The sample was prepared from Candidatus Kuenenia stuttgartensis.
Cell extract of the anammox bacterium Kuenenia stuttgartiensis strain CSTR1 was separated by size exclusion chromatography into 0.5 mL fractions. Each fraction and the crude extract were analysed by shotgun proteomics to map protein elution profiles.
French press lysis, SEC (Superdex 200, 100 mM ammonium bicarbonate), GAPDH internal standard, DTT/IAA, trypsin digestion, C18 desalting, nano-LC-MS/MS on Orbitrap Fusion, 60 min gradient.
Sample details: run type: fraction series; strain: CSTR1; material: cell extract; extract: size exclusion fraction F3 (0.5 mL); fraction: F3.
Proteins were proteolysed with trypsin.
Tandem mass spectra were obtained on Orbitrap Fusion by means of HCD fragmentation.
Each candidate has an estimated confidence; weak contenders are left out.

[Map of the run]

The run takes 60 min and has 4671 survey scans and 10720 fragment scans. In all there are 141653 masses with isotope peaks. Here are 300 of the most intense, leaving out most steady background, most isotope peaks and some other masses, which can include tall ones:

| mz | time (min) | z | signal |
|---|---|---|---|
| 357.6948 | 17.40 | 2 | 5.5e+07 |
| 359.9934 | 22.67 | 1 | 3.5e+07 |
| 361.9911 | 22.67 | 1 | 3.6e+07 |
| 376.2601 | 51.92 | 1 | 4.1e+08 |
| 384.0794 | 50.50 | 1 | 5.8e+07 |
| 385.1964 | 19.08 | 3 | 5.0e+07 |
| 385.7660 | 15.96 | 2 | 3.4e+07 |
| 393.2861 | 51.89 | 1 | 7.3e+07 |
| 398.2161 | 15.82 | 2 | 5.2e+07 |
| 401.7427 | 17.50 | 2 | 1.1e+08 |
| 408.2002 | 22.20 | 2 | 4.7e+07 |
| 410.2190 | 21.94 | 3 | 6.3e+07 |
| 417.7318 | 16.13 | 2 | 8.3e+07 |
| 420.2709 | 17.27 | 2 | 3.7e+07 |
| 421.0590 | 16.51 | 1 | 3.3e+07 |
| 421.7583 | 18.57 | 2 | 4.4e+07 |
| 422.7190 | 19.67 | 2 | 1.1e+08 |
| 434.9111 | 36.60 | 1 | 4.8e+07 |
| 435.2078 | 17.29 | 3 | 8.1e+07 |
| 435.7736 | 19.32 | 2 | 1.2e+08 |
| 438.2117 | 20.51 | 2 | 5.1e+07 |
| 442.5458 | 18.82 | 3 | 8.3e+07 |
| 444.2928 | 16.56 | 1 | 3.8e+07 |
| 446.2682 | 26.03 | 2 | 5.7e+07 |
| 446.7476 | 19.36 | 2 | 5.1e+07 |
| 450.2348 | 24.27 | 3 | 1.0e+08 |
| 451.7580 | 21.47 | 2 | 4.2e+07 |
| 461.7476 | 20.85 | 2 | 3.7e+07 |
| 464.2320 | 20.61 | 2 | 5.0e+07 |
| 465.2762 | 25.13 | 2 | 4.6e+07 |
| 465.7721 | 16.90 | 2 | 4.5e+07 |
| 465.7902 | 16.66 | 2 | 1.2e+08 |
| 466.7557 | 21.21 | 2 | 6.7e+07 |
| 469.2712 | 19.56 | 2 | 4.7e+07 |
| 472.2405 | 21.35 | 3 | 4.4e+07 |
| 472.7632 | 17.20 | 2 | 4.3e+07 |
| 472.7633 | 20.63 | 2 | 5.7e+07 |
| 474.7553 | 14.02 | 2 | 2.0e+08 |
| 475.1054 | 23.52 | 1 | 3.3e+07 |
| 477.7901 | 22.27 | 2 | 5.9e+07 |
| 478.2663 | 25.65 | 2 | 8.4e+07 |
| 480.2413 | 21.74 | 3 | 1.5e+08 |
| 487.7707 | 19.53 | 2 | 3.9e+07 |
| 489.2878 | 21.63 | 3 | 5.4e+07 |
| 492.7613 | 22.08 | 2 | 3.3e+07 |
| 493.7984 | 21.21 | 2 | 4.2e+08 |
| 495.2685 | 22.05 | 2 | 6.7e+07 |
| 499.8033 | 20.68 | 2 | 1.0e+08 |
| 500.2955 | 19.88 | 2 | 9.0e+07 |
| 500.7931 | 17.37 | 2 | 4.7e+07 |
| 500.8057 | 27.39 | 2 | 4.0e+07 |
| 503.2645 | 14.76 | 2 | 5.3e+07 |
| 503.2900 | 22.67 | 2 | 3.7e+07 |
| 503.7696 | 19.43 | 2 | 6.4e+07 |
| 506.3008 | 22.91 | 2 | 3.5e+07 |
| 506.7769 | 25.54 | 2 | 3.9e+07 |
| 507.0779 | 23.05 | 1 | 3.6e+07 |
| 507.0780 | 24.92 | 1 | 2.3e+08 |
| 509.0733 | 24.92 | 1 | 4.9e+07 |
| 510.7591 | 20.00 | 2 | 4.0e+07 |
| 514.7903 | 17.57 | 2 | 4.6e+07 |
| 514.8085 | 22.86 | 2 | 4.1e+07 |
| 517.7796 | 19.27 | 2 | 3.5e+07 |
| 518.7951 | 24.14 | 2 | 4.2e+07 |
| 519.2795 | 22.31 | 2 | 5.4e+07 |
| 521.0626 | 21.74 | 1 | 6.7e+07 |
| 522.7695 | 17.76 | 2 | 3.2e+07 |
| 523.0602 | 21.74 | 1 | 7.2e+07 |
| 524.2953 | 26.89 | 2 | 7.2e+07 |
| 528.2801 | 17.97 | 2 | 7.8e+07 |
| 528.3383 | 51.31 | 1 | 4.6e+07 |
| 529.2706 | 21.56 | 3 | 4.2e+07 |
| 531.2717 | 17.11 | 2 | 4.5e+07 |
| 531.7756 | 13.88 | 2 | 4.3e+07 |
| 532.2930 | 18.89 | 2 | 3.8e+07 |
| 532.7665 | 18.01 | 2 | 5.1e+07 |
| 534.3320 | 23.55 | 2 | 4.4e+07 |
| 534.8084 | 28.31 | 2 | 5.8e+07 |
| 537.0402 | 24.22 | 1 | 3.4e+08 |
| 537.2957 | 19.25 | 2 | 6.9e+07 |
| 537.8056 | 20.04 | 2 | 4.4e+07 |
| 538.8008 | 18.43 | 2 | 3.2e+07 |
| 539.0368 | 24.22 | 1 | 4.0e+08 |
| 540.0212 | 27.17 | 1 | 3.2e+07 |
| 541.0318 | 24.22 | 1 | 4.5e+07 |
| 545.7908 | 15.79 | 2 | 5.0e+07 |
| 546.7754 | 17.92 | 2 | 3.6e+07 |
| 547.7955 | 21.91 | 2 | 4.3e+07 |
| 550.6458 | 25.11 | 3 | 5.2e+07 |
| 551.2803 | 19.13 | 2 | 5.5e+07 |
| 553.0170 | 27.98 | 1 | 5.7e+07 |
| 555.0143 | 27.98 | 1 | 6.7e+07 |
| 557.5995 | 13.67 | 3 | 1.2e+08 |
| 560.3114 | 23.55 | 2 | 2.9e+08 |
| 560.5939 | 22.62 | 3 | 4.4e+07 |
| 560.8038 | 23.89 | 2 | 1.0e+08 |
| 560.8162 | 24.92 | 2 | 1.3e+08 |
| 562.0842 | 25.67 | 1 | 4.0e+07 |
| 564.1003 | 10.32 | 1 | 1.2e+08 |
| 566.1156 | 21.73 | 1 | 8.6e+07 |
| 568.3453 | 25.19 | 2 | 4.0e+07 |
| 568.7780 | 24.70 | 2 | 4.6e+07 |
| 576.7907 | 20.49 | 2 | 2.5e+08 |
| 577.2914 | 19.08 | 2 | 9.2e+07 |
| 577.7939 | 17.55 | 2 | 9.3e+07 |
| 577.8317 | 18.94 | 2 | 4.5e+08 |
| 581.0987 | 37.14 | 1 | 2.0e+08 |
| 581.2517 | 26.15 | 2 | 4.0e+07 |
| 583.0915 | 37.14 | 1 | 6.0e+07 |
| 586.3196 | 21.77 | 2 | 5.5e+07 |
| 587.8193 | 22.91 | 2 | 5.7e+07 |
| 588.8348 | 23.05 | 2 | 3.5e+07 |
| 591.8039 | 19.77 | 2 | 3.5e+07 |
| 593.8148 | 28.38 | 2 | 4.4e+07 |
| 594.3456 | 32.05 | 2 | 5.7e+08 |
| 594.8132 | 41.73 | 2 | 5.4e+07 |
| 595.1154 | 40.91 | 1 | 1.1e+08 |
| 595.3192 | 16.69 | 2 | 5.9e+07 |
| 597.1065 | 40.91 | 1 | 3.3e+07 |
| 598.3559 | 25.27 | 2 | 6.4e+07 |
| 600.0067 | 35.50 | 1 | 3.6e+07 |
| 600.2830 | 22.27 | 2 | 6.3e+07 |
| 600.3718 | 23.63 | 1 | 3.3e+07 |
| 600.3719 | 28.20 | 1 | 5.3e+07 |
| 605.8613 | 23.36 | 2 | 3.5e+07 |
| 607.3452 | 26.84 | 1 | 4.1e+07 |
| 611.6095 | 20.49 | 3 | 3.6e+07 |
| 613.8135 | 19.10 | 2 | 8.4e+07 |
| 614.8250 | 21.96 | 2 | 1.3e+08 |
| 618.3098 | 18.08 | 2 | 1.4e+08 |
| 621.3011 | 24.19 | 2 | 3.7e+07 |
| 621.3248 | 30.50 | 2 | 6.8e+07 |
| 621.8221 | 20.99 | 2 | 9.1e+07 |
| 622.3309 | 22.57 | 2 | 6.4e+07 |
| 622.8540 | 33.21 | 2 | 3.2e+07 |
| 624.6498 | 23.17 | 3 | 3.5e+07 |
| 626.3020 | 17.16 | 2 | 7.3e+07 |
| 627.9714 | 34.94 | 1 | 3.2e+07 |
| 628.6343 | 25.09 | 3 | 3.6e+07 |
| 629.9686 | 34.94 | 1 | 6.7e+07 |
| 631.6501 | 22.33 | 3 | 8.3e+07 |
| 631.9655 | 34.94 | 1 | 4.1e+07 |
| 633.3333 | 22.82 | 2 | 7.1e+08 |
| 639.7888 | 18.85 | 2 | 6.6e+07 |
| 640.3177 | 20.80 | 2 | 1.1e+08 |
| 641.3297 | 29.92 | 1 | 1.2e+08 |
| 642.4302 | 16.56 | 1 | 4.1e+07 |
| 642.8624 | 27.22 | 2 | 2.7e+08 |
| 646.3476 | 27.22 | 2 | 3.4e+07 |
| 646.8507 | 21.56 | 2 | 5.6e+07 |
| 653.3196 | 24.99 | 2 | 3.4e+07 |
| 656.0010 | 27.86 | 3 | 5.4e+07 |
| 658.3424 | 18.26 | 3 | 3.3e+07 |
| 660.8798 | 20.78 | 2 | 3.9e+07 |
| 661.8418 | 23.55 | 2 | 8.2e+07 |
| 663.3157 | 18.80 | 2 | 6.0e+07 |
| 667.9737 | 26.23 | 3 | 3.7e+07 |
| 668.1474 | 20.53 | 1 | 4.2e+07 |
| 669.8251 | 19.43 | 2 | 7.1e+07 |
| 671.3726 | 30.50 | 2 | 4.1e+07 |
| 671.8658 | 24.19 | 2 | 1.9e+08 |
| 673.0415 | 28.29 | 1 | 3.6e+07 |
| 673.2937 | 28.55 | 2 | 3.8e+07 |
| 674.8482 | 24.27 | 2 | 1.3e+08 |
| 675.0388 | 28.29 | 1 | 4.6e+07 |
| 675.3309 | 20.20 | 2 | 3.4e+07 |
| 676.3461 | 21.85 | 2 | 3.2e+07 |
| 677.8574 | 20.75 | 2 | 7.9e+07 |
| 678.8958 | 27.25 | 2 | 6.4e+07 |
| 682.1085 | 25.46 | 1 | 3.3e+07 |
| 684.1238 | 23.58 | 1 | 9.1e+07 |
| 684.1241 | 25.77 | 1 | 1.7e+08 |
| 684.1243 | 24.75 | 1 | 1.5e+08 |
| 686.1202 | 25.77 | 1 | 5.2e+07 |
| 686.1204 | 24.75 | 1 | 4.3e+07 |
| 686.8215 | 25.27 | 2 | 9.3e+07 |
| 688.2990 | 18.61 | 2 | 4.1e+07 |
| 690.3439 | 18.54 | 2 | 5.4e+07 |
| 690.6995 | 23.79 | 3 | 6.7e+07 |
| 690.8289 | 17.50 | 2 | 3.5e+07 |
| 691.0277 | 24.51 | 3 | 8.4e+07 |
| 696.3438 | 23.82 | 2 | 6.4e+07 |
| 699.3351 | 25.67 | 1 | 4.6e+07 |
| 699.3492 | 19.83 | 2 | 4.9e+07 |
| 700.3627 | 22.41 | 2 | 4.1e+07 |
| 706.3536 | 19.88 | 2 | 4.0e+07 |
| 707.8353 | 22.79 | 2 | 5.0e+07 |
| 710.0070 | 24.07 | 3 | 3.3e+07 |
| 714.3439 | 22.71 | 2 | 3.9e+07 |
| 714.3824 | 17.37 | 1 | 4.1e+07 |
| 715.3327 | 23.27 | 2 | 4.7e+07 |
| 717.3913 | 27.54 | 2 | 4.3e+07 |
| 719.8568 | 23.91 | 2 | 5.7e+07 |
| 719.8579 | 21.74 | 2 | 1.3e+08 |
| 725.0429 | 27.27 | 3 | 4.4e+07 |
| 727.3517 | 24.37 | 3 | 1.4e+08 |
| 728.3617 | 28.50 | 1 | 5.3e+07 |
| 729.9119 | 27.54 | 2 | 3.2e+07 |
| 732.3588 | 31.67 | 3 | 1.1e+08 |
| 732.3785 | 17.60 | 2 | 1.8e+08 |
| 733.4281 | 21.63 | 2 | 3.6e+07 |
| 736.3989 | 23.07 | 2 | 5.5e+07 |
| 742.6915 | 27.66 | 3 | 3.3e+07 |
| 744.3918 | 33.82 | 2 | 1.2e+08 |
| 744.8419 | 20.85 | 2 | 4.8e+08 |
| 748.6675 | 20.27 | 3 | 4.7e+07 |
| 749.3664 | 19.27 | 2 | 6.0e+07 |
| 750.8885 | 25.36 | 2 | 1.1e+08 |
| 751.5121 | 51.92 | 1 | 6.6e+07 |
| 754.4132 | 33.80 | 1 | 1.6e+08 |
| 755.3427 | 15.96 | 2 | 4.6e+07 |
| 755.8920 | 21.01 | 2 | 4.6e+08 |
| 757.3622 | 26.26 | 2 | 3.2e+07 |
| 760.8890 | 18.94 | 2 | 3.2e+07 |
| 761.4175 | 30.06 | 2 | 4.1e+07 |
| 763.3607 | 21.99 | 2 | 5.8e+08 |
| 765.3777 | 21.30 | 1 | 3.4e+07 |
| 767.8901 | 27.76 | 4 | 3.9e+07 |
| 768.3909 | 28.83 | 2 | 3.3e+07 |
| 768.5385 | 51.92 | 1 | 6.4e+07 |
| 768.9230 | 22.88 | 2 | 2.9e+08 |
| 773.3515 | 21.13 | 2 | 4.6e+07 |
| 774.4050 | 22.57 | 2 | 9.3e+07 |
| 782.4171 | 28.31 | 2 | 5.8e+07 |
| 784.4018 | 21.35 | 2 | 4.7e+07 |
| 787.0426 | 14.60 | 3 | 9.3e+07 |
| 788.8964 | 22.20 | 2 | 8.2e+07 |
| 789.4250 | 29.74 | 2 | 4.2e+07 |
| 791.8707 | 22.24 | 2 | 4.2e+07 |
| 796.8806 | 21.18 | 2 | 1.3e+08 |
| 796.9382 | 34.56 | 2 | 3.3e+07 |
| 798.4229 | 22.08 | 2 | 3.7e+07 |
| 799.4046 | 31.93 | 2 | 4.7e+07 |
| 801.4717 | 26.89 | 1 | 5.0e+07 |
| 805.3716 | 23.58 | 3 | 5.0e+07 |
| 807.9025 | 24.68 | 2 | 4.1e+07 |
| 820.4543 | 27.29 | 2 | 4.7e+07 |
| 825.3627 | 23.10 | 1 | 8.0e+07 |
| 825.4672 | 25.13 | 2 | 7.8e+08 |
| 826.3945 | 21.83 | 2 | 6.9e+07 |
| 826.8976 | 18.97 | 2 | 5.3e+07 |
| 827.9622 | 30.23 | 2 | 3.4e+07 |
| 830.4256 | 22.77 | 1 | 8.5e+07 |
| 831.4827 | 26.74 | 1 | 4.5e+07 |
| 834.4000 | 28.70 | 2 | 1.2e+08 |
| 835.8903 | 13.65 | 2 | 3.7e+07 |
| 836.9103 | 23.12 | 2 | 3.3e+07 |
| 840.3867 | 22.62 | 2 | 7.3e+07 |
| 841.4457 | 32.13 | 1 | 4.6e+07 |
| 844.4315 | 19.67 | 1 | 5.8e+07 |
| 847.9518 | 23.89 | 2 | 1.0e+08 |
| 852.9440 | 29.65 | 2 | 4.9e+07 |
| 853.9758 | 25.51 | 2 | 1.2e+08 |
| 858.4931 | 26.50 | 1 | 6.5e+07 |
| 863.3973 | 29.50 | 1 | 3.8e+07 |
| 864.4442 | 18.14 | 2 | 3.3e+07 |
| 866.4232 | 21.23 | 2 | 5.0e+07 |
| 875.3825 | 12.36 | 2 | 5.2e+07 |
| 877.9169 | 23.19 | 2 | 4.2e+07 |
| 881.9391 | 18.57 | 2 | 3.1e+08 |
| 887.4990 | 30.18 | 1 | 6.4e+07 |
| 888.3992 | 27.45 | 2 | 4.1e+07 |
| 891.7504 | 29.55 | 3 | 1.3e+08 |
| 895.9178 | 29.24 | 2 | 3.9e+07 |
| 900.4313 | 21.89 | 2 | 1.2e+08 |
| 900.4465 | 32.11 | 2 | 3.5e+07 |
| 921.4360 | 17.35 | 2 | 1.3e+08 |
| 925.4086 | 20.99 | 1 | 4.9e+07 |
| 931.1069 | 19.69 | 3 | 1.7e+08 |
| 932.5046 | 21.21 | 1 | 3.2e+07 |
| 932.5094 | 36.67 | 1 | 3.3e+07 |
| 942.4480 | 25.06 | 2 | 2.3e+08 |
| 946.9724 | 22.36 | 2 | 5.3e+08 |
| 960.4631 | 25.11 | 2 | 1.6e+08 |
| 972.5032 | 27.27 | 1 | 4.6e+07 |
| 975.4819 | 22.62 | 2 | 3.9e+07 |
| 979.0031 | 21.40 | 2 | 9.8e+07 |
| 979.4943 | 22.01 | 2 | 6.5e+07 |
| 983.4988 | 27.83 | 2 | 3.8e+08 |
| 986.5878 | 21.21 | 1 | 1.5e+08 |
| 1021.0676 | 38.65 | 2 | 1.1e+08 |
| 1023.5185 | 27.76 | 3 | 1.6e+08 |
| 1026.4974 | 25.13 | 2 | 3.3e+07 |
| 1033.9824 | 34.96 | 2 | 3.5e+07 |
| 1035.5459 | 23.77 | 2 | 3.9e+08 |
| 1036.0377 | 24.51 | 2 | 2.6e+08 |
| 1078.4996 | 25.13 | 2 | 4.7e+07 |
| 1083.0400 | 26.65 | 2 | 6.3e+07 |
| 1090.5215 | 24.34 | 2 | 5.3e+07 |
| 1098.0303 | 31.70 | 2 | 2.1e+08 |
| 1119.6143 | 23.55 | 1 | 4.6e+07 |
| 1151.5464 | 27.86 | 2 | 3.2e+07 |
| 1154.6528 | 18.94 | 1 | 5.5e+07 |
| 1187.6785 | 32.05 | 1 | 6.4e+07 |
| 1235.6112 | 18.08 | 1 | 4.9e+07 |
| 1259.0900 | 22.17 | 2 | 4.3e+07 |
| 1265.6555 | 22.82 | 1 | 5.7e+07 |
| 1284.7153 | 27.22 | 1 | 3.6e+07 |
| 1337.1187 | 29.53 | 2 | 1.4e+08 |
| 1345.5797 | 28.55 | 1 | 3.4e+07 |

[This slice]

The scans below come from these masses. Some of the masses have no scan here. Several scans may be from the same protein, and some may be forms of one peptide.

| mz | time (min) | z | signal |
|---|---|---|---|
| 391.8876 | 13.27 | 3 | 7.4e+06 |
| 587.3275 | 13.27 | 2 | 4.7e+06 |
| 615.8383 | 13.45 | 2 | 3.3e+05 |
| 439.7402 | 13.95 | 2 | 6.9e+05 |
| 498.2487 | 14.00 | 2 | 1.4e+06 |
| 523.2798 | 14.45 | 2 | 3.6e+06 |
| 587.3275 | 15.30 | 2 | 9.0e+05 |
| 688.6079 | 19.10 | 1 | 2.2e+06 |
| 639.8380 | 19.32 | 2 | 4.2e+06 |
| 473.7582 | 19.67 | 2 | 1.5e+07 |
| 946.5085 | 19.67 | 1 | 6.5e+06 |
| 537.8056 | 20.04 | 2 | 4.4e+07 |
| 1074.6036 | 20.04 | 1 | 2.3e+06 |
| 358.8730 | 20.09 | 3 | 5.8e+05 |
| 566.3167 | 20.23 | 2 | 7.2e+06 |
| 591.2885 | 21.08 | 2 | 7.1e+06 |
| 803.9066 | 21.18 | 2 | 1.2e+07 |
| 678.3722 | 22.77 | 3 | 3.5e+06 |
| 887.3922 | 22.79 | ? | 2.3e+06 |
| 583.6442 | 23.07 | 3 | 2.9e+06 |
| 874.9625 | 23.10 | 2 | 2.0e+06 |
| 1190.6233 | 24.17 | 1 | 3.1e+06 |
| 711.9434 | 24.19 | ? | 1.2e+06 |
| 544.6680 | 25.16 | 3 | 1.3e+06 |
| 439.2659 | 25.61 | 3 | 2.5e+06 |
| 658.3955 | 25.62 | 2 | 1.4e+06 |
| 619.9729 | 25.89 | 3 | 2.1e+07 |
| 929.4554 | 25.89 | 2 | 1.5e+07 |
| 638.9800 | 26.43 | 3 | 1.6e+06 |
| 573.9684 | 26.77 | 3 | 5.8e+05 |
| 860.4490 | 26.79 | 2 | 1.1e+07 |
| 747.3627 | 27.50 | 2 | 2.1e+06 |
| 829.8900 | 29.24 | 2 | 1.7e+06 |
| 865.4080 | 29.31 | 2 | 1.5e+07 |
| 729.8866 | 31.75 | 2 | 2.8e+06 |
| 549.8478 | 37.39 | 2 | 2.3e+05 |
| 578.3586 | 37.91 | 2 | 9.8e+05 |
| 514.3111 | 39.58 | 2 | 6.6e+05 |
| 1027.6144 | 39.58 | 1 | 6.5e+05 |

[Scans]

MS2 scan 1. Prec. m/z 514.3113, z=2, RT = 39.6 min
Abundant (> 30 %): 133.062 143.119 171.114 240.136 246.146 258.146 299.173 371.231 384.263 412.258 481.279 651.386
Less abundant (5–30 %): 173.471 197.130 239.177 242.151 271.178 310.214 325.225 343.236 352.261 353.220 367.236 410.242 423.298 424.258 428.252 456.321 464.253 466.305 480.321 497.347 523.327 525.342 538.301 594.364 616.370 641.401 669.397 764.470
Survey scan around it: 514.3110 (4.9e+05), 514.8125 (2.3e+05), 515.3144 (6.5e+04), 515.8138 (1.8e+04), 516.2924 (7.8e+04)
Interpretation: GLAGILGSIIGG
Estimated probability: 0.99
Annotated peaks:
ion	m/z
y2	133.062
a5	384.263
b2	171.114
a2	143.119
b4	299.173
b5	412.258
b8-H2O	651.386
y3	246.146
int(ILGS)	371.231
int(LGS-H2O)	240.136
int(LGS)	258.146
b9-H2O	764.470
b8	669.397
b3	242.151
a6	497.347
b6	525.342
a4	271.178
a8	641.401
y7	616.370
y5-H2O	428.252

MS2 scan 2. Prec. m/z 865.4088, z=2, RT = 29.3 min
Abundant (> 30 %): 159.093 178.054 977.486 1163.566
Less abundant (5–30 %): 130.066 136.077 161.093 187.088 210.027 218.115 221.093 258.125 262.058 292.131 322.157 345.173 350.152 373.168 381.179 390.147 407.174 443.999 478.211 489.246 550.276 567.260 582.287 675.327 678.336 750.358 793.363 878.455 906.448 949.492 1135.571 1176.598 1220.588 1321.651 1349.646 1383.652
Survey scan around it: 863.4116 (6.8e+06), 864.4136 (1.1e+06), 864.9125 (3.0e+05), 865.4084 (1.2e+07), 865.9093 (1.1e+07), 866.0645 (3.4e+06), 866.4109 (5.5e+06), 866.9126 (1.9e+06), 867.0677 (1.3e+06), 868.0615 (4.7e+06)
Interpretation: GVAHGQQDIAWWYGAA
Estimated probability: 0.99
Annotated peaks:
ion	m/z
imm(W)	159.093
b11	1163.566
b10	977.486
b9	906.448
b12	1349.646
b8	793.363
int(WY-CO)	322.157
int(YG)	221.093
int(YGA)	292.131
y4	381.179
imm(Y)	136.077
int(WYG)	407.174
a11	1135.571
int(WY)	350.152
int(WW)	373.168
b11^2+	582.287
int(AW)	258.125
y2	161.093
b7	678.336
y5	567.260
a9	878.455
int(WW-CO)	345.173
y3	218.115
int(WYGA)	478.211
b6	550.276
b12^2+	675.327
b10^2+	489.246
a10	949.492
a12	1321.651

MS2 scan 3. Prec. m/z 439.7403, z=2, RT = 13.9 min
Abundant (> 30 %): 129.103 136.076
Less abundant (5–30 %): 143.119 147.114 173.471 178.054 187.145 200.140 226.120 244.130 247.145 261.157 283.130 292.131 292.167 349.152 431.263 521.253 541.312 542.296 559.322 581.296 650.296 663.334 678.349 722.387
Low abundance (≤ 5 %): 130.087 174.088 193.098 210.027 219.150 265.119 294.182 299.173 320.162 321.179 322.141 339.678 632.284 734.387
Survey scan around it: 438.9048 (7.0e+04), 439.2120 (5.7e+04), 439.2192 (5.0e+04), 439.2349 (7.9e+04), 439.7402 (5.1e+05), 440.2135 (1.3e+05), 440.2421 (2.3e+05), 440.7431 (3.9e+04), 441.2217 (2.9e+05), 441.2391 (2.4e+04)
Interpretation: [Carbamidomethyl]-VYQGINK
Estimated probability: 0.85
Annotated peaks:
ion	m/z
a1	129.103
imm(Y)	136.076
a2	292.167
y6	722.387
y2	261.157
y5-NH3	542.296
y4	431.263
y5	559.322
int(YQG)	349.152
y1	147.114
y2-NH3	244.130
int(YQ)	292.131
y1-NH3	130.087
b2	320.162
int(QGI)	299.173

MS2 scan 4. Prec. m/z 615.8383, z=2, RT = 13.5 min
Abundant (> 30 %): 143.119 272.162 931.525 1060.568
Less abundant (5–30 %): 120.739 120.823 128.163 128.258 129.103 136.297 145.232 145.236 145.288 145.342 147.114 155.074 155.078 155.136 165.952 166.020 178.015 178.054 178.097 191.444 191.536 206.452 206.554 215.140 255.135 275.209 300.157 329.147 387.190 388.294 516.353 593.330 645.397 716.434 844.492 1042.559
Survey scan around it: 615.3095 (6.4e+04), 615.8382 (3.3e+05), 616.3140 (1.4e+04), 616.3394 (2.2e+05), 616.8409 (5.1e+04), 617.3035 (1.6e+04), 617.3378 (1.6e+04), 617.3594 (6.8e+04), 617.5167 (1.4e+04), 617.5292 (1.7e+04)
Interpretation: [Carbamidomethyl]-LESQAEQLKK
Estimated probability: 0.85
Annotated peaks:
ion	m/z
a1	143.119
y8	931.525
a2	272.162
y9	1060.568
b2	300.157
y6	716.434
y1-H2O	129.103
y7	844.492
y1	147.114
y2	275.209
y9-H2O	1042.559
y5	645.397
y4	516.353
y3	388.294
b3	387.190
int(QAE)	329.147

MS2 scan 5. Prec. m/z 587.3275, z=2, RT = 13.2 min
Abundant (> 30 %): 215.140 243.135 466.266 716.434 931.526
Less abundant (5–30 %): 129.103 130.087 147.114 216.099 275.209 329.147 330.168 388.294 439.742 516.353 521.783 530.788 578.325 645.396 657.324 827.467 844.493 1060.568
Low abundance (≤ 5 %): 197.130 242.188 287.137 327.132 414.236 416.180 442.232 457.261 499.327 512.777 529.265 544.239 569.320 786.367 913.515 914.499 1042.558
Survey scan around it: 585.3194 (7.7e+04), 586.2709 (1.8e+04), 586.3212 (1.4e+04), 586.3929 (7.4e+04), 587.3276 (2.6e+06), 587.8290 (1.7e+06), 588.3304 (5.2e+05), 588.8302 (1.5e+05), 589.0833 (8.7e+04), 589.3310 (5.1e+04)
Compared with scan 4, the neutral mass is about 57.02 Da lighter. Shared peaks include scan 4's y2, y3, y4, y5, y6, y7, y8 and y9. Shifted by that mass: scan 4's b2 to 243.135, b3 to 330.168.
Interpretation: LESQAEQLKK
Estimated probability: 0.99
Annotated peaks:
ion	m/z
y8	931.526
a2	215.140
b2	243.135
y6	716.434
y8^2+	466.266
y9	1060.568
y5	645.396
y9-H2O^2+	521.783
y9^2+	530.788
y1	147.114
y7	844.493
y1-H2O	129.103
y2	275.209
int(SQ)	216.099
y4	516.353
int(QAE)	329.147
p-H2O^2+	578.325
y7-NH3	827.467
y3	388.294
b3	330.168
y1-NH3	130.087
y9-H2O	1042.558
y8-NH3	914.499
y8-H2O^2+	457.261
y8-H2O	913.515
y7-NH3^2+	414.236
int(SQA)	287.137
b7	786.367
int(AEQL)	442.232
int(ESQA)	416.180
int(LK)	242.188
b5	529.265
y4-NH3	499.327

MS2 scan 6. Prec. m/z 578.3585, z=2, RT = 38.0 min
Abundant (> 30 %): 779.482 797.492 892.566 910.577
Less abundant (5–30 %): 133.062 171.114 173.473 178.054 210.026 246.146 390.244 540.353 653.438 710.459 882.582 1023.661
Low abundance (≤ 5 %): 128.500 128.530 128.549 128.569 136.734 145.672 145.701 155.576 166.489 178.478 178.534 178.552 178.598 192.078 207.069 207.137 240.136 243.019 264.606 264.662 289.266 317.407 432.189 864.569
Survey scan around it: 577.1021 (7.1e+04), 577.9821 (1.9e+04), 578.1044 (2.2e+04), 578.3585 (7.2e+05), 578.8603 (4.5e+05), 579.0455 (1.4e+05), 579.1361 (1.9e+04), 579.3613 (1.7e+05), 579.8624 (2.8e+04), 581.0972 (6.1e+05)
Compared with scan 1, this peptide measures about 128.09 Da heavier. Recurring here: scan 1's y2 and y3. Moved by the same mass: that scan's b5 to 540.353 (b6 here), b6 to 653.438 (b7 here), b8 to 797.492 (b9 here).
Interpretation: KGLAGILGSIIGG
Estimated probability: 0.99
Annotated peaks:
ion	m/z
b10	910.577
b9	797.492
b9-H2O	779.482
b10-H2O	892.566
b6	540.353
y3	246.146
y2	133.062
b7	653.438
a10	882.582
b8	710.459
b9-H2O^2+	390.244
int(GL)	171.114
b11	1023.661

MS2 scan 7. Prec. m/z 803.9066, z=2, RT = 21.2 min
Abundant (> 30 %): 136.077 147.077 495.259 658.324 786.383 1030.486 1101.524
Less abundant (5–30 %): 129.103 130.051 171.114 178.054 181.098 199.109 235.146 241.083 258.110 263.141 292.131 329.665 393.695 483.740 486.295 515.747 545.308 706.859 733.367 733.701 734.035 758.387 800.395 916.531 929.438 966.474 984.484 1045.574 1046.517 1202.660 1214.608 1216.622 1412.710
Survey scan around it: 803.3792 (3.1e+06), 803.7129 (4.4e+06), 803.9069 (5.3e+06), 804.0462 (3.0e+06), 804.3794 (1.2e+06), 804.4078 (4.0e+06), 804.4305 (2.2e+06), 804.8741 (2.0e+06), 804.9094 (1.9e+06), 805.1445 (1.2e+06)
Interpretation: VYQGINKLESQAEQ
Estimated probability: 0.90
Annotated peaks:
ion	m/z
b6-NH3	658.324
y1	147.077
imm(Y)	136.077
y2-H2O	258.110
a2	235.146
y11	1216.622
b9	1045.574
y1-NH3	130.051
b2	263.141
y9	1046.517
b8	916.531

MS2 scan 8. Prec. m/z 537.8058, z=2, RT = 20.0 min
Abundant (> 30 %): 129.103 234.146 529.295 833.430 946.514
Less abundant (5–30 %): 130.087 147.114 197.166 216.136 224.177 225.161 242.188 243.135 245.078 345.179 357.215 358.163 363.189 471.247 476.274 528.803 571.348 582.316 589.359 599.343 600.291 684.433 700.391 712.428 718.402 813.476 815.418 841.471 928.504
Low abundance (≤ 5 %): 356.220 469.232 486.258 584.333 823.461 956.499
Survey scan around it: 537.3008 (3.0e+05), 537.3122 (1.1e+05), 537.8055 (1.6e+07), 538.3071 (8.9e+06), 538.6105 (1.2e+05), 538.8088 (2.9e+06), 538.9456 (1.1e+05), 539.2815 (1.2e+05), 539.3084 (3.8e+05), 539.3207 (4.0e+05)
Interpretation: KLDELLESK
Estimated probability: 0.99
Annotated peaks:
ion	m/z
y1-H2O	129.103
y7	833.430
y8	946.514
y2	234.146
p-NH3^2+	529.295
int(LDE)	358.163
b7	841.471
int(LDEL)	471.247
y6	718.402
y3	363.189
y1	147.114
y3-H2O	345.179
y4	476.274
y5	589.359
y2-H2O	216.136
b6	712.428
b5	599.343
b8	928.504
p-H2O^2+	528.803
y1-NH3	130.087
b2	242.188
b3	357.215
y5-H2O	571.348
int(DE)	245.078
a7	813.476
b2-NH3	225.161
b2-H2O	224.177
b5-NH3	582.316
int(EL)	243.135
a6	684.433
y7-H2O	815.418
y6-H2O	700.391
b7-H2O	823.461
int(ELL)	356.220
b4-NH3	469.232
b4	486.258

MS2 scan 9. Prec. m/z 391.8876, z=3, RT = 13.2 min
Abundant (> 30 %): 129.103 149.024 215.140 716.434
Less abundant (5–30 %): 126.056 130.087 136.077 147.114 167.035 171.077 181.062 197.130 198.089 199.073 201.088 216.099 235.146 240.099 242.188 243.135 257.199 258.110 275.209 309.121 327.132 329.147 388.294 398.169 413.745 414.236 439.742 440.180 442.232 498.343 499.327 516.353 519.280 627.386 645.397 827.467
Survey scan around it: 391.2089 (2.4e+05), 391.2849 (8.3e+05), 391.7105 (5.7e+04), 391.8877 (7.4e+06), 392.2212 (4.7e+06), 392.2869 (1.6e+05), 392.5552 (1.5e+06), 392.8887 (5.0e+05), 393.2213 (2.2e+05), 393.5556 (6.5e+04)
Same neutral mass as scan 5, at another charge and at about the same time. Shared peaks include that scan's b2, y1, y2, y3, y4, y5 and y6.
Interpretation: LESQAEQLKK
Estimated probability: 0.99
Annotated peaks:
ion	m/z
y1-H2O	129.103
y6	716.434
a2	215.140
int(QAE)	329.147
int(SQ)	216.099
y2	275.209
y1	147.114
y5	645.397
b2	243.135
y1-NH3	130.087
y7-NH3^2+	414.236
y3	388.294
y4	516.353
int(LK)	242.188
y4-NH3	499.327
y7-NH3	827.467
y7-H2O^2+	413.745
int(EQ)	258.110
y5-H2O	627.386
int(AE)	201.088
int(AEQL)	442.232
y2-H2O	257.199
y4-H2O	498.343
int(SQ-H2O)	198.089
int(EQ-H2O)	240.099

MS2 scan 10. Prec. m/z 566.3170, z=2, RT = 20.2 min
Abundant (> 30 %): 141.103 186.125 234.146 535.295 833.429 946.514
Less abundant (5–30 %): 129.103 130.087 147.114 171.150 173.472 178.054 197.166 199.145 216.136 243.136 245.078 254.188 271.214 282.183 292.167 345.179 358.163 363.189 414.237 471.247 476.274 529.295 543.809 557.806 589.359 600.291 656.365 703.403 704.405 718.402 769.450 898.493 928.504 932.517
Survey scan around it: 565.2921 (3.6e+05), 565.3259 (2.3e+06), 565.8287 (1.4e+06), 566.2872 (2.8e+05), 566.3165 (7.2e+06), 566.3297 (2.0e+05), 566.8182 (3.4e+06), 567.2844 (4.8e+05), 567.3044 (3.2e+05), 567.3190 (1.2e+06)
Against scan 8, the neutral mass is about 57.02 Da heavier. Shared peaks include that scan's y1, y2, y3, y4, y5, y6, y7 and y8. Moved by the same mass: that scan's b3 to 414.237, b5 to 656.365, b6 to 769.450, b7 to 898.493.
Interpretation: [Carbamidomethyl]-KLDELLESK
Estimated probability: 0.85
Next best: K[Carbamidomethyl]LDELLESK 0.05
The site of the modification is ambiguous.
Annotated peaks (top candidate):
ion	m/z
y8	946.514
y7	833.429
b1	186.125
y2	234.146
y1-H2O	129.103
int(LDE)	358.163
y3	363.189
y6	718.402
y3-H2O	345.179
y1	147.114
int(LDEL)	471.247
y4	476.274
p-NH3^2+	557.806
b7	898.493
y5	589.359
b5	656.365
y2-H2O	216.136
b6	769.450
y1-NH3	130.087
a2	271.214
b2-NH3	282.183
int(DE)	245.078
y8-H2O	928.504
b3	414.237
int(EL)	243.136

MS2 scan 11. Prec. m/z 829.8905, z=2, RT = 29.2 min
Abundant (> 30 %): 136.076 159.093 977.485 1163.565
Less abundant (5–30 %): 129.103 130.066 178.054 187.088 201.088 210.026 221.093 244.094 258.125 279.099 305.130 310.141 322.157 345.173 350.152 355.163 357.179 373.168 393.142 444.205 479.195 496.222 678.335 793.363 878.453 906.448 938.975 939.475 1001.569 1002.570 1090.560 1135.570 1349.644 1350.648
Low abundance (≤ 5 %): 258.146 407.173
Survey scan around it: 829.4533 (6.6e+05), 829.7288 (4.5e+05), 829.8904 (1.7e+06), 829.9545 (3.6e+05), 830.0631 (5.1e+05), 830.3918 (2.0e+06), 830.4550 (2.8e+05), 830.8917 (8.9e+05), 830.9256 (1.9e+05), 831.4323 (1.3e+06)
Relative to scan 2, this peptide measures about 71.04 Da lighter. The peaks in common include scan 2's b7, b8, b9, b10, b11 and b12. Shifted by that mass: that scan's y4 to 310.141 (y3 here), y5 to 496.222 (y4 here).
Interpretation: GVAHGQQDIAWWYGA
Estimated probability: 0.90
Annotated peaks:
ion	m/z
imm(W)	159.093
b10	977.485
b11	1163.565
imm(Y)	136.076
int(WY-CO)	322.157
b9	906.448
b8	793.363
y3	310.141
int(YG)	221.093
int(WY)	350.152
b12 M+1	1350.648
int(WW)	373.168
a11	1135.570
b12	1349.644
int(AW)	258.125
int(QD)	244.094
int(QDI)	357.179
int(WW-CO)	345.173
a9	878.453
b7	678.335
int(AWW)	444.205
y4	496.222
a2	129.103
int(WYG)	407.173

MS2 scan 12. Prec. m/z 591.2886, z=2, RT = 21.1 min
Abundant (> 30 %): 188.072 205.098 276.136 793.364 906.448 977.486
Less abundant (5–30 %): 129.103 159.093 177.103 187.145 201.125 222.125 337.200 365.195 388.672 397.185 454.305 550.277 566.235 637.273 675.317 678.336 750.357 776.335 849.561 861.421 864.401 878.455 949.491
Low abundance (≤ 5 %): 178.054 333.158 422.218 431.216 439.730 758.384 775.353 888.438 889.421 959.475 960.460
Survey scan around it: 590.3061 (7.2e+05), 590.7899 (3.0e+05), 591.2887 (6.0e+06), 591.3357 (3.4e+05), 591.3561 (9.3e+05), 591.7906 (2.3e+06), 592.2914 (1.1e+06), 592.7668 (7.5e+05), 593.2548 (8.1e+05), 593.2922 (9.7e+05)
Relative to scan 11, the neutral mass is about 477.20 Da lighter. The peaks in common include that scan's b7, b8, b9 and b10.
Interpretation: GVAHGQQDIAW
Estimated probability: 0.99
Annotated peaks:
ion	m/z
b8	793.364
y1	205.098
b9	906.448
b10	977.486
y2	276.136
b8^2+	397.185
imm(W)	159.093
a9	878.455
b6	550.277
b4	365.195
b7	678.336
a2	129.103
a10	949.491
b8-NH3	776.335
b8-NH3^2+	388.672
a4	337.200
b10-H2O	959.475
b9-NH3	889.421
b9-H2O	888.438
b5	422.218
b10-NH3	960.460
b8-H2O	775.353

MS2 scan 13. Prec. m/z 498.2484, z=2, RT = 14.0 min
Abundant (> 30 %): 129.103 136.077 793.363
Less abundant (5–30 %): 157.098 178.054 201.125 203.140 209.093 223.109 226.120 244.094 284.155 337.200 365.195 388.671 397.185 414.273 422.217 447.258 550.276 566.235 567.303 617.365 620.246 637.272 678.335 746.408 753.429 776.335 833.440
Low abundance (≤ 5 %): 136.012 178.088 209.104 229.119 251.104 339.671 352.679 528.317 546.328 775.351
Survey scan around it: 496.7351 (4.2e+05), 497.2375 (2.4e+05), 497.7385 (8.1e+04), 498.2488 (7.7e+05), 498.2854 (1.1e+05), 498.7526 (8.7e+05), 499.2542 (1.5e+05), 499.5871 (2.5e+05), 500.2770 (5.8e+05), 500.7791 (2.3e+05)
Compared with scan 12, the neutral mass is about 186.08 Da lighter. Shared peaks include that scan's b4, b5, b6, b7, b8 and b8^2+.
Interpretation: GVAHGQQDIA
Estimated probability: 0.99
Annotated peaks:
ion	m/z
b8	793.363
a2	129.103
b6	550.276
b7	678.335
b4	365.195
b8^2+	397.185
int(DI-CO)	201.125
b8-NH3	776.335
b8-NH3^2+	388.671
b2	157.098
y2	203.140
int(QD)	244.094
a4	337.200
b5	422.217
b7^2+	339.671
b8-H2O	775.351
int(DI)	229.119
int(AH)	209.104

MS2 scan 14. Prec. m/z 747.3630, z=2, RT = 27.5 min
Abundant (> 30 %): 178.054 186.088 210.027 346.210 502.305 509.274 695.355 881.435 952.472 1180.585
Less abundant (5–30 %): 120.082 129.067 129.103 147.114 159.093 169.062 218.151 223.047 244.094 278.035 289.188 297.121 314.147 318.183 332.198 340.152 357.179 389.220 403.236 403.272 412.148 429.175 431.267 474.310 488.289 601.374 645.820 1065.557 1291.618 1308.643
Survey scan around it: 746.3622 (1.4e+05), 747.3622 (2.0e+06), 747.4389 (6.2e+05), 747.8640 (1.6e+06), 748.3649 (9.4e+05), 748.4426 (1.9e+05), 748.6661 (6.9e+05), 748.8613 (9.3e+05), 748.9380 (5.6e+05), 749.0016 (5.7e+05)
Interpretation: GQQDIAWWYGAAK
Estimated probability: 0.99
Annotated peaks:
ion	m/z
y8	952.472
y6	695.355
y7	881.435
y5	509.274
b2	186.088
y4	346.210
y10	1180.585
y9	1065.557
b2-NH3	169.062
int(QD)	244.094
y11	1308.643
b4-NH3	412.148
y11-H2O^2+	645.820
imm(W)	159.093
b4	429.175
y1-H2O	129.103
b3-NH3	297.121
y11-NH3	1291.618
y2	218.151
int(GA)	129.067
b3	314.147
int(QDI)	357.179
y3	289.188
y1	147.114

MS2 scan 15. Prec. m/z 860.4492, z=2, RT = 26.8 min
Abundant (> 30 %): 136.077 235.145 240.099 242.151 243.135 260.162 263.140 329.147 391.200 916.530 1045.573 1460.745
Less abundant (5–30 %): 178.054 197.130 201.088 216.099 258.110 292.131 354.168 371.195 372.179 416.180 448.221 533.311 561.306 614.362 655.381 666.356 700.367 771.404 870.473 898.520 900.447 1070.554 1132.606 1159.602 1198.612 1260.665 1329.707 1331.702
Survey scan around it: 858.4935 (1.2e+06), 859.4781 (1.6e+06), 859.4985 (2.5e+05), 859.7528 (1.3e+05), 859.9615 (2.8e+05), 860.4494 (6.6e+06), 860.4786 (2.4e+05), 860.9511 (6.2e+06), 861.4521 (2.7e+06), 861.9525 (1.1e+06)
Against scan 7, this peptide measures about 113.09 Da heavier. Recurring here: that scan's b2, b8 and b9. Shifted by that mass: scan 7's y1 to 260.162 (y2 here), y9 to 1159.602 (y10 here), y11 to 1329.707 (y12 here).
Interpretation: VYQGINKLESQAEQL
Estimated probability: 0.98
Annotated peaks:
ion	m/z
y2-H2O	242.151
y2-NH3	243.135
b9	1045.573
a2	235.145
y2	260.162
int(EQ-H2O)	240.099
b8	916.530
b13	1460.745
imm(Y)	136.077
b2	263.140
int(QAE)	329.147
b3	391.200
b4	448.221
y12	1329.707
y10	1159.602
int(AE)	201.088
int(YQ)	292.131
b11	1260.665
int(SQ)	216.099
b12	1331.702
int(EQ)	258.110
b10	1132.606
int(ESQA)	416.180
b5	561.306
b12^2+	666.356
a5	533.311
y3-NH3	372.179
y3-H2O	371.195
b8-H2O	898.520

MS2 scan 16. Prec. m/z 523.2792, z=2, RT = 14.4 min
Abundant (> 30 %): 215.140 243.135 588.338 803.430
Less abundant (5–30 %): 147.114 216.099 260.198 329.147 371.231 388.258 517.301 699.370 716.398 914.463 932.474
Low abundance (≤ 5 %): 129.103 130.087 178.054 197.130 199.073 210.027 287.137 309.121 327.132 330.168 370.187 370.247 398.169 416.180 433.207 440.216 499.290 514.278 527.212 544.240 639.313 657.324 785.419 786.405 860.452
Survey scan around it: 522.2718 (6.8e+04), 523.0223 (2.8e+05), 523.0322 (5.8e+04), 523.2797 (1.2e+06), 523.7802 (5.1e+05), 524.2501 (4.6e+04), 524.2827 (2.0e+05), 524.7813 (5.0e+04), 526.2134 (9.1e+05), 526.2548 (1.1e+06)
Compared with scan 5, the neutral mass is about 128.10 Da lighter. Shared peaks include that scan's b2, b3 and y1. Shifted by that mass: scan 5's y3 to 260.198 (y2 here), y4 to 388.258 (y3 here), y5 to 517.301 (y4 here), y6 to 588.338 (y5 here), y7 to 716.398 (y6 here).
Interpretation: LESQAEQLK
Estimated probability: 0.99
Annotated peaks:
ion	m/z
y7	803.430
a2	215.140
b2	243.135
y5	588.338
y8	932.474
y4	517.301
y8-H2O	914.463
y6	716.398
int(SQ)	216.099
y3	388.258
y6-NH3	699.370
int(QAE)	329.147
y1	147.114
y2	260.198
y3-NH3	371.231
int(ESQA)	416.180
y3-H2O	370.247
int(SQA)	287.137
y4-H2O	499.290
y1-H2O	129.103
b4-H2O	440.216
y7-H2O	785.419
y7-NH3	786.405
y1-NH3	130.087
b3	330.168
p-H2O^2+	514.278

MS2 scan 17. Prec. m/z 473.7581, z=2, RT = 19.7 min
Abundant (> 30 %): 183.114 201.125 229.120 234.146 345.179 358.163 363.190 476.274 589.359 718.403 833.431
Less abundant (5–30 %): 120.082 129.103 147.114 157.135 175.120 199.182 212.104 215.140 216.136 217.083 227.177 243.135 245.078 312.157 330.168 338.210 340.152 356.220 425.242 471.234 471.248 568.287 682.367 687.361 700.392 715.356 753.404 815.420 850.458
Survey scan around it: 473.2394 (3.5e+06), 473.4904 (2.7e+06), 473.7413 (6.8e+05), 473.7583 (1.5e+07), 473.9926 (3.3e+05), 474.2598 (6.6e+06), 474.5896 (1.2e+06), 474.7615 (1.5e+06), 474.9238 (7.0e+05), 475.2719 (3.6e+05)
Compared with scan 8, the neutral mass is about 128.10 Da lighter. Recurring here: scan 8's y1, y2, y3, y4, y5, y6 and y7. Moved by the same mass: that scan's b3 to 229.120 (b2 here), b4 to 358.163 (b3 here), b5 to 471.248 (b4 here).
Interpretation: LDELLESK
Estimated probability: 0.99
Annotated peaks:
ion	m/z
y7	833.431
y6	718.403
y2	234.146
b2	229.120
b3	358.163
a2	201.125
y4	476.274
y3-H2O	345.179
y5	589.359
y3	363.190
int(EL)	243.135
int(DE)	245.078
y6-H2O	700.392
y1-H2O	129.103
b4	471.248
a3	330.168
int(ELL)	356.220
int(EL-CO)	215.140
y1	147.114
y2-H2O	216.136
y7-H2O	815.420
int(LL)	227.177
b3-H2O	340.152
int(LL-CO)	199.182
int(ELL-H2O)	338.210
int(ES)	217.083
Probable co-eluting peptide: NAREPFPNNPAEQLHR (4+), giving y1 175.120, b4 471.234, b5 568.287, y5 682.367, b6 715.356, y6 753.404, y7 850.458

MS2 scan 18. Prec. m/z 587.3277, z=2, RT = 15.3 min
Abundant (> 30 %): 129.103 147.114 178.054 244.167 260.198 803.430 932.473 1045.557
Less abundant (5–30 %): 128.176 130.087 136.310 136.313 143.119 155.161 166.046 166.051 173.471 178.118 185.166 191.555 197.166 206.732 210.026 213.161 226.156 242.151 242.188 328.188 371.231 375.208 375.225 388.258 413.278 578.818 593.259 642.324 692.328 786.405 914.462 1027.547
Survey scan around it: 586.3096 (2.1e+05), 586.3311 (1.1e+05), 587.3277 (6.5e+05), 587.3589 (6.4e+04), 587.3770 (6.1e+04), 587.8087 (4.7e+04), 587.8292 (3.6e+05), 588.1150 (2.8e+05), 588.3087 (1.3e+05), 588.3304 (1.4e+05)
Compared with scan 16, the neutral mass is about 128.10 Da heavier. The peaks in common include scan 16's y1, y2, y3, y7 and y8. Shifted by that mass: that scan's b2 to 371.231 (b3 here).
Interpretation: KLESQAEQLK
Estimated probability: 0.99
Annotated peaks:
ion	m/z
y1-H2O	129.103
y8	932.473
y9	1045.557
y7	803.430
y1	147.114
y2	260.198
b8	914.462
p-NH3^2+	578.818
b3	371.231
b2	242.188
b7	786.405
b9	1027.547
y3	388.258
y1-NH3	130.087
int(QL)	242.151

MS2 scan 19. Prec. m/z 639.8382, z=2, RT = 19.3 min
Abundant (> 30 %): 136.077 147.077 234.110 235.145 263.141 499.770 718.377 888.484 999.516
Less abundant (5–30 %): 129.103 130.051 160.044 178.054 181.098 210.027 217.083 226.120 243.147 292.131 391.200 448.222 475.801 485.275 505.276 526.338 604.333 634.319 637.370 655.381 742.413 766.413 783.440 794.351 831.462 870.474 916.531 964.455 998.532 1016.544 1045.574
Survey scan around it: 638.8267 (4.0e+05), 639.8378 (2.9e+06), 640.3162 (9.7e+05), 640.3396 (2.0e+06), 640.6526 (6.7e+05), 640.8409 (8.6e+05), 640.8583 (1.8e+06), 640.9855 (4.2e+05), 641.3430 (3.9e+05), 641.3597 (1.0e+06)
Relative to scan 7, this peptide measures about 328.14 Da lighter. Recurring here: that scan's b2, b8, b9 and y1. Shifted by that mass: that scan's y9 to 718.377 (y6 here), y11 to 888.484 (y8 here).
Interpretation: VYQGINKLESQ
Estimated probability: 0.99
Annotated peaks:
ion	m/z
a2	235.145
y8	888.484
imm(Y)	136.077
y2	234.110
y6	718.377
y1	147.077
y9-NH3	999.516
y9-H2O^2+	499.770
b2	263.141
int(YQ)	292.131
b9	1045.574
y2-NH3	217.083
y1-NH3	130.051
y5	604.333
int(NK)	243.147
y8-H2O	870.474
y9	1016.544
b8	916.531
b4	448.222
y7	831.462
y9-H2O	998.532
b3	391.200
int(NKLE)	485.275

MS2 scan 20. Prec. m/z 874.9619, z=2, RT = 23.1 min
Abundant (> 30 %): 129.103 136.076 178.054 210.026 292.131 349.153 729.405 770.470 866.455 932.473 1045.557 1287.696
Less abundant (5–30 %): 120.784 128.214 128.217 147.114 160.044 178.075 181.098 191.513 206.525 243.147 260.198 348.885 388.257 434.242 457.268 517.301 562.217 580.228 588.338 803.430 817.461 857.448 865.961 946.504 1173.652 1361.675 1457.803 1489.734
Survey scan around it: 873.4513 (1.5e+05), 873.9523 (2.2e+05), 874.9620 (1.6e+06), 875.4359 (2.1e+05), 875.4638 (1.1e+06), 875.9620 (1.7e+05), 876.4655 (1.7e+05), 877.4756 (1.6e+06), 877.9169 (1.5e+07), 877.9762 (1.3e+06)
Against scan 18, the neutral mass is about 575.27 Da heavier. The peaks in common include scan 18's y1, y2, y3, y7, y8 and y9. Moved by the same mass: that scan's b2 to 817.461 (b7 here), b3 to 946.504 (b8 here), b7 to 1361.675 (b12 here), b8 to 1489.734 (b13 here).
Interpretation: YQGINKLESQAEQLK
Estimated probability: 0.99
Annotated peaks:
ion	m/z
y9	1045.557
b3	349.153
y11	1287.696
y8	932.473
p-NH3^2+	866.455
y13^2+	729.405
b2	292.131
imm(Y)	136.076
y1-H2O	129.103
y7	803.430
y13	1457.803
y10	1173.652
b7	817.461
b8	946.504
y2	260.198
p-H2O^2+	865.961
b12	1361.675
y3	388.257
y5	588.338
y1	147.114
int(NK)	243.147
y4	517.301
b13	1489.734

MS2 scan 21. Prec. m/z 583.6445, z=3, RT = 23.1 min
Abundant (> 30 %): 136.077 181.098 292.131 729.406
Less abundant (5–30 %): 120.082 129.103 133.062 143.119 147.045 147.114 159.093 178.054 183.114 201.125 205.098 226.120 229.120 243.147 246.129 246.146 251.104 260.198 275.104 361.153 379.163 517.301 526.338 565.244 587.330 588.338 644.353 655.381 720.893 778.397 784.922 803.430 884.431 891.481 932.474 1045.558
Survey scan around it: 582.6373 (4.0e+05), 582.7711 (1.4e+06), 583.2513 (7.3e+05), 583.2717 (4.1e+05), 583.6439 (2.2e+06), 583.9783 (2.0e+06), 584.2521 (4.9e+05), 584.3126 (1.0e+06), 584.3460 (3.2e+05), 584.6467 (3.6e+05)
Same neutral mass as scan 20, at another charge and at about the same time. Shared peaks include that scan's y1, y2, y4, y5, y7, y8, y9 and y13^2+.
Interpretation: YQGINKLESQAEQLK
Estimated probability: 0.99
Annotated peaks:
ion	m/z
imm(Y)	136.077
b2	292.131
y13^2+	729.406
y8	932.474
y9	1045.558
y7	803.430
y14-NH3^2+	784.922
y1-H2O	129.103
y5	588.338
y11^2+	644.353
b2-NH3	275.104
y1	147.114
int(NK)	243.147
y13-NH3^2+	720.893
y4	517.301
y10^2+	587.330
y2	260.198

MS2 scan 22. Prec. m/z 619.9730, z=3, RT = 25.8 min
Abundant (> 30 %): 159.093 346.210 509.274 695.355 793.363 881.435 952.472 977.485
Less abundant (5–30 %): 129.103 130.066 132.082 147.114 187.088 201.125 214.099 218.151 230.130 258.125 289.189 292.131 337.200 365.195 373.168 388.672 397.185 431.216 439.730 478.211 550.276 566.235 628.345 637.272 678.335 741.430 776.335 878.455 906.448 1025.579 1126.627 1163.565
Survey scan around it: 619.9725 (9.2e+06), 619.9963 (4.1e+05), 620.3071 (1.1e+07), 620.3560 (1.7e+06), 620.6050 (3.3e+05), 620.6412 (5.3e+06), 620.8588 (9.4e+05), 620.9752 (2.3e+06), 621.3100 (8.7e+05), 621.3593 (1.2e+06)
Compared with scan 2, the neutral mass is about 128.09 Da heavier. Shared peaks include that scan's b6, b7, b8, b9, b10 and b11. Moved by the same mass: that scan's y2 to 289.189 (y3 here), y3 to 346.210 (y4 here), y4 to 509.274 (y5 here), y5 to 695.355 (y6 here).
Interpretation: GVAHGQQDIAWWYGAAK
Estimated probability: 0.99
Annotated peaks:
ion	m/z
b8	793.363
imm(W)	159.093
y6	695.355
y7	881.435
y5	509.274
y8	952.472
b10	977.485
y4	346.210
b8^2+	397.185
b9	906.448
a2	129.103
b7	678.335
b6	550.276
y2	218.151
int(AW)	258.125
b4	365.195
int(YGA)	292.131
b8-NH3^2+	388.672
y2-NH3	201.125
b8-NH3	776.335
b11	1163.565
y1	147.114
y3	289.189
int(WYGA)	478.211
a4	337.200
a9	878.455
int(AW-CO)	230.130
int(WW)	373.168

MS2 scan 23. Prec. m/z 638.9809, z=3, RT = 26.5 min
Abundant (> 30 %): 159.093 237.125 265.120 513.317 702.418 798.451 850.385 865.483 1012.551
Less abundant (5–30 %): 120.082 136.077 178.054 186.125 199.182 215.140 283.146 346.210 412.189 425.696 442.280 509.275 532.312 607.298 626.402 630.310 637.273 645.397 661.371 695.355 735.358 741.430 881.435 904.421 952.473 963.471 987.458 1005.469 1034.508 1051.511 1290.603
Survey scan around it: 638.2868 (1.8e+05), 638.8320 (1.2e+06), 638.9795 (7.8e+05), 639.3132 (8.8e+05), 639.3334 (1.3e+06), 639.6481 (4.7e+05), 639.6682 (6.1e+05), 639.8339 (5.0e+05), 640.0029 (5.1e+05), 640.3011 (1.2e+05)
Interpretation: GVAH[Carbamidomethyl]GQQDIAWWYGAAK
Estimated probability: 0.45
Next best: [Carbamidomethyl]-GVAHGQQDIAWWYGAAK 0.15
The site of the modification is ambiguous.
Annotated peaks (top candidate):
ion	m/z
b8	850.385
imm(W)	159.093
y6	695.355
y8	952.473
y7	881.435
y5	509.275
b8^2+	425.696
b10	1034.508
imm(Y)	136.077
y4	346.210
b9	963.471
b6	607.298
b7	735.358

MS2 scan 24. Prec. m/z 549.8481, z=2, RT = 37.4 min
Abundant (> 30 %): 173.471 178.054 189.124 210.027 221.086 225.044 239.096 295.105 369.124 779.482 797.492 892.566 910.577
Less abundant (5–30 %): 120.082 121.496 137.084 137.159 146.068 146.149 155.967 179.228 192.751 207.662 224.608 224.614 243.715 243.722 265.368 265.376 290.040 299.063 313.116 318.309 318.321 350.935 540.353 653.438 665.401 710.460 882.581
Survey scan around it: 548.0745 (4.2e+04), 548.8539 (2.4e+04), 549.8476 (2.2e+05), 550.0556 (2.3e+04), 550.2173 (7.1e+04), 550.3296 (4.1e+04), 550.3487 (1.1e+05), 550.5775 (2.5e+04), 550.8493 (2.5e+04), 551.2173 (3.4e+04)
Against scan 6, this peptide measures about 57.02 Da lighter. Recurring here: scan 6's b6, b7, b8, b9 and b10. Shifted by that mass: scan 6's y3 to 189.124 (y2 here).
Interpretation: KGLAGILGSIIG
Estimated probability: 0.90
Annotated peaks:
ion	m/z
b10	910.577
b9	797.492
b10-H2O	892.566
b9-H2O	779.482
y2	189.124
b6	540.353
a10	882.581
b7	653.438
b8	710.460

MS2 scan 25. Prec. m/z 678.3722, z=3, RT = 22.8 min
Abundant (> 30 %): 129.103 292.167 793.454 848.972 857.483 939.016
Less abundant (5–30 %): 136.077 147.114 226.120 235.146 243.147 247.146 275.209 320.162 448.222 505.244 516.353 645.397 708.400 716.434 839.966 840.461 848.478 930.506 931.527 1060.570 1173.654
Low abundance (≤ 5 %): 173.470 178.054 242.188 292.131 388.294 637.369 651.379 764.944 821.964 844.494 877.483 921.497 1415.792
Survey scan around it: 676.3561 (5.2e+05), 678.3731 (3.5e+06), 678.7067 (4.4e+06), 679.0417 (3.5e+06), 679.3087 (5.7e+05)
Against scan 4, the neutral mass is about 802.43 Da heavier. Shared peaks include that scan's y2, y3, y4, y5, y6, y7, y8 and y9.
Interpretation: [Carbamidomethyl]-VYQGINKLESQAEQLKK
Estimated probability: 0.85
Annotated peaks:
ion	m/z
a1	129.103
a2	292.167
y15-NH3^2+	848.972
y16^2+	939.016
y14^2+	793.454
y15^2+	857.483
y8	931.527
y9	1060.570
y15-H2O^2+	848.478
b2	320.162
imm(Y)	136.077
y10	1173.654
y6	716.434
y2	275.209
y12^2+	708.400
b3	448.222
y5	645.397
y16-NH3^2+	930.506
int(NK)	243.147
y1	147.114
b4	505.244
y4	516.353
int(YQ)	292.131
y7	844.494
y11^2+	651.379
y3	388.294
int(KL)	242.188
y12	1415.792
y13^2+	764.944

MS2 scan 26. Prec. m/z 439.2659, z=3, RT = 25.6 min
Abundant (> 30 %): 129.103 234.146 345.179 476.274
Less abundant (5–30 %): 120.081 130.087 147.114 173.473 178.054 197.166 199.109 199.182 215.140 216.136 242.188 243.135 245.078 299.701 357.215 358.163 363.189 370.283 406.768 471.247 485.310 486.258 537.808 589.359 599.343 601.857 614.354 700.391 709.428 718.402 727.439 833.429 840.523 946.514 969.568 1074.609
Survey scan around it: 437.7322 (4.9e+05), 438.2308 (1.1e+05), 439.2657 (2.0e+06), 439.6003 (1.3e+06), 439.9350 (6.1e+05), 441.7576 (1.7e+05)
Against scan 10, the neutral mass is about 184.16 Da heavier. The peaks in common include scan 10's y1, y2, y3, y4, y5, y6, y7 and y8. Shifted by that mass: scan 10's b1 to 370.283 (b3 here), b5 to 840.523 (b7 here).
Interpretation: LKKLDELLESK
Estimated probability: 0.99
Annotated peaks:
ion	m/z
y1-H2O	129.103
y2	234.146
y4	476.274
y3-H2O	345.179
b6	727.439
y3	363.189
y1	147.114
y8	946.514
y2-H2O	216.136
b7	840.523
y5	589.359
y1-NH3	130.087
y10^2+	601.857
int(EL)	243.135
int(LDE)	358.163
y7	833.429
int(KKLD)	485.310
y6	718.402
y9^2+	537.808
int(LDEL)	471.247
y9	1074.609
int(EL-CO)	215.140
int(KLD)	357.215
b2	242.188
y6-H2O	700.391
b5^2+	299.701
int(DE)	245.078
b3	370.283
b6-H2O	709.428
int(KLDE)	486.258

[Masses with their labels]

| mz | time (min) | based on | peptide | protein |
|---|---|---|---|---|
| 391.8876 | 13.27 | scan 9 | LESQAEQLKK | hao |
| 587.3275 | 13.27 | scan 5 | LESQAEQLKK | hao |
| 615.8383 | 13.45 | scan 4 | [Carbamidomethyl]-LESQAEQLKK | hao |
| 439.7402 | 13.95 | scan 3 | [Carbamidomethyl]-VYQGINK | hao |
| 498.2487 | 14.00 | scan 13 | GVAHGQQDIA | hao |
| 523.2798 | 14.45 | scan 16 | LESQAEQLK | hao |
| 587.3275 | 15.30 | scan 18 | KLESQAEQLK | hao |
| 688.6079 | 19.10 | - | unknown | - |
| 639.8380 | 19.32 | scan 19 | VYQGINKLESQ | hao |
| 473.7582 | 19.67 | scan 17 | LDELLESK | hao |
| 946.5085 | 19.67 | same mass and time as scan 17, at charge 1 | LDELLESK | hao |
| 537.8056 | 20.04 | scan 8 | KLDELLESK | hao |
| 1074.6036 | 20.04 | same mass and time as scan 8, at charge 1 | KLDELLESK | hao |
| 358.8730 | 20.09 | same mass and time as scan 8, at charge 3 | KLDELLESK | hao |
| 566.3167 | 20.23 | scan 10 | [Carbamidomethyl]-KLDELLESK (site uncertain) | hao |
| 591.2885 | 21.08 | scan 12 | GVAHGQQDIAW | hao |
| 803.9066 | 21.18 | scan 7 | VYQGINKLESQAEQ | hao |
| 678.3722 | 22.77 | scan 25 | [Carbamidomethyl]-VYQGINKLESQAEQLKK | hao |
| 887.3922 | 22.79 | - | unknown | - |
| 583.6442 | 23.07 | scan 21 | YQGINKLESQAEQLK | hao |
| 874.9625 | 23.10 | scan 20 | YQGINKLESQAEQLK | hao |
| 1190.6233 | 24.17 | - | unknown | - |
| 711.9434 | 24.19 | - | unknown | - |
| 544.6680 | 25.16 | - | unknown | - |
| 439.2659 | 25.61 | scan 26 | LKKLDELLESK | hao |
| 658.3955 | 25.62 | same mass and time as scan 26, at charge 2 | LKKLDELLESK | hao |
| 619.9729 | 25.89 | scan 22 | GVAHGQQDIAWWYGAAK | hao |
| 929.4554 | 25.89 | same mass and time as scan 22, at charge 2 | GVAHGQQDIAWWYGAAK | hao |
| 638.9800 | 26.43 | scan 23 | GVAH[Carbamidomethyl]GQQDIAWWYGAAK (only a guess) | hao, if the peptide is right |
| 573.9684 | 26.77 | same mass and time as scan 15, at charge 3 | VYQGINKLESQAEQL | hao |
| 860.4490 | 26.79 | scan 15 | VYQGINKLESQAEQL | hao |
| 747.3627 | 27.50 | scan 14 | GQQDIAWWYGAAK | hao |
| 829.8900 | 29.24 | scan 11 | GVAHGQQDIAWWYGA | hao |
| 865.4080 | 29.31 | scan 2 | GVAHGQQDIAWWYGAA | hao |
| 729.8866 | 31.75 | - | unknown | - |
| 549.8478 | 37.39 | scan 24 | KGLAGILGSIIG | hao |
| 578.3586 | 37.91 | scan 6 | KGLAGILGSIIGG | hao |
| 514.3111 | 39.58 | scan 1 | GLAGILGSIIGG | hao |
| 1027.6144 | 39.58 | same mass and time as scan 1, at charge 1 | GLAGILGSIIGG | hao |

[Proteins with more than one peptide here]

- Scans 1, 2, 3, 4, 5, 6, 7, 8, 9, 10, 11, 12, 13, 14, 15, 16, 17, 18, 19, 20, 21, 22, 24, 25 and 26: 21 peptides of Putative hydroxylamine oxidoreductase hao (hao, Q1Q5N7, Kuenenia stuttgartiensis). These scans cover residues 505-549 and 552-564 of its 584 residues. Scan 23 may belong here too.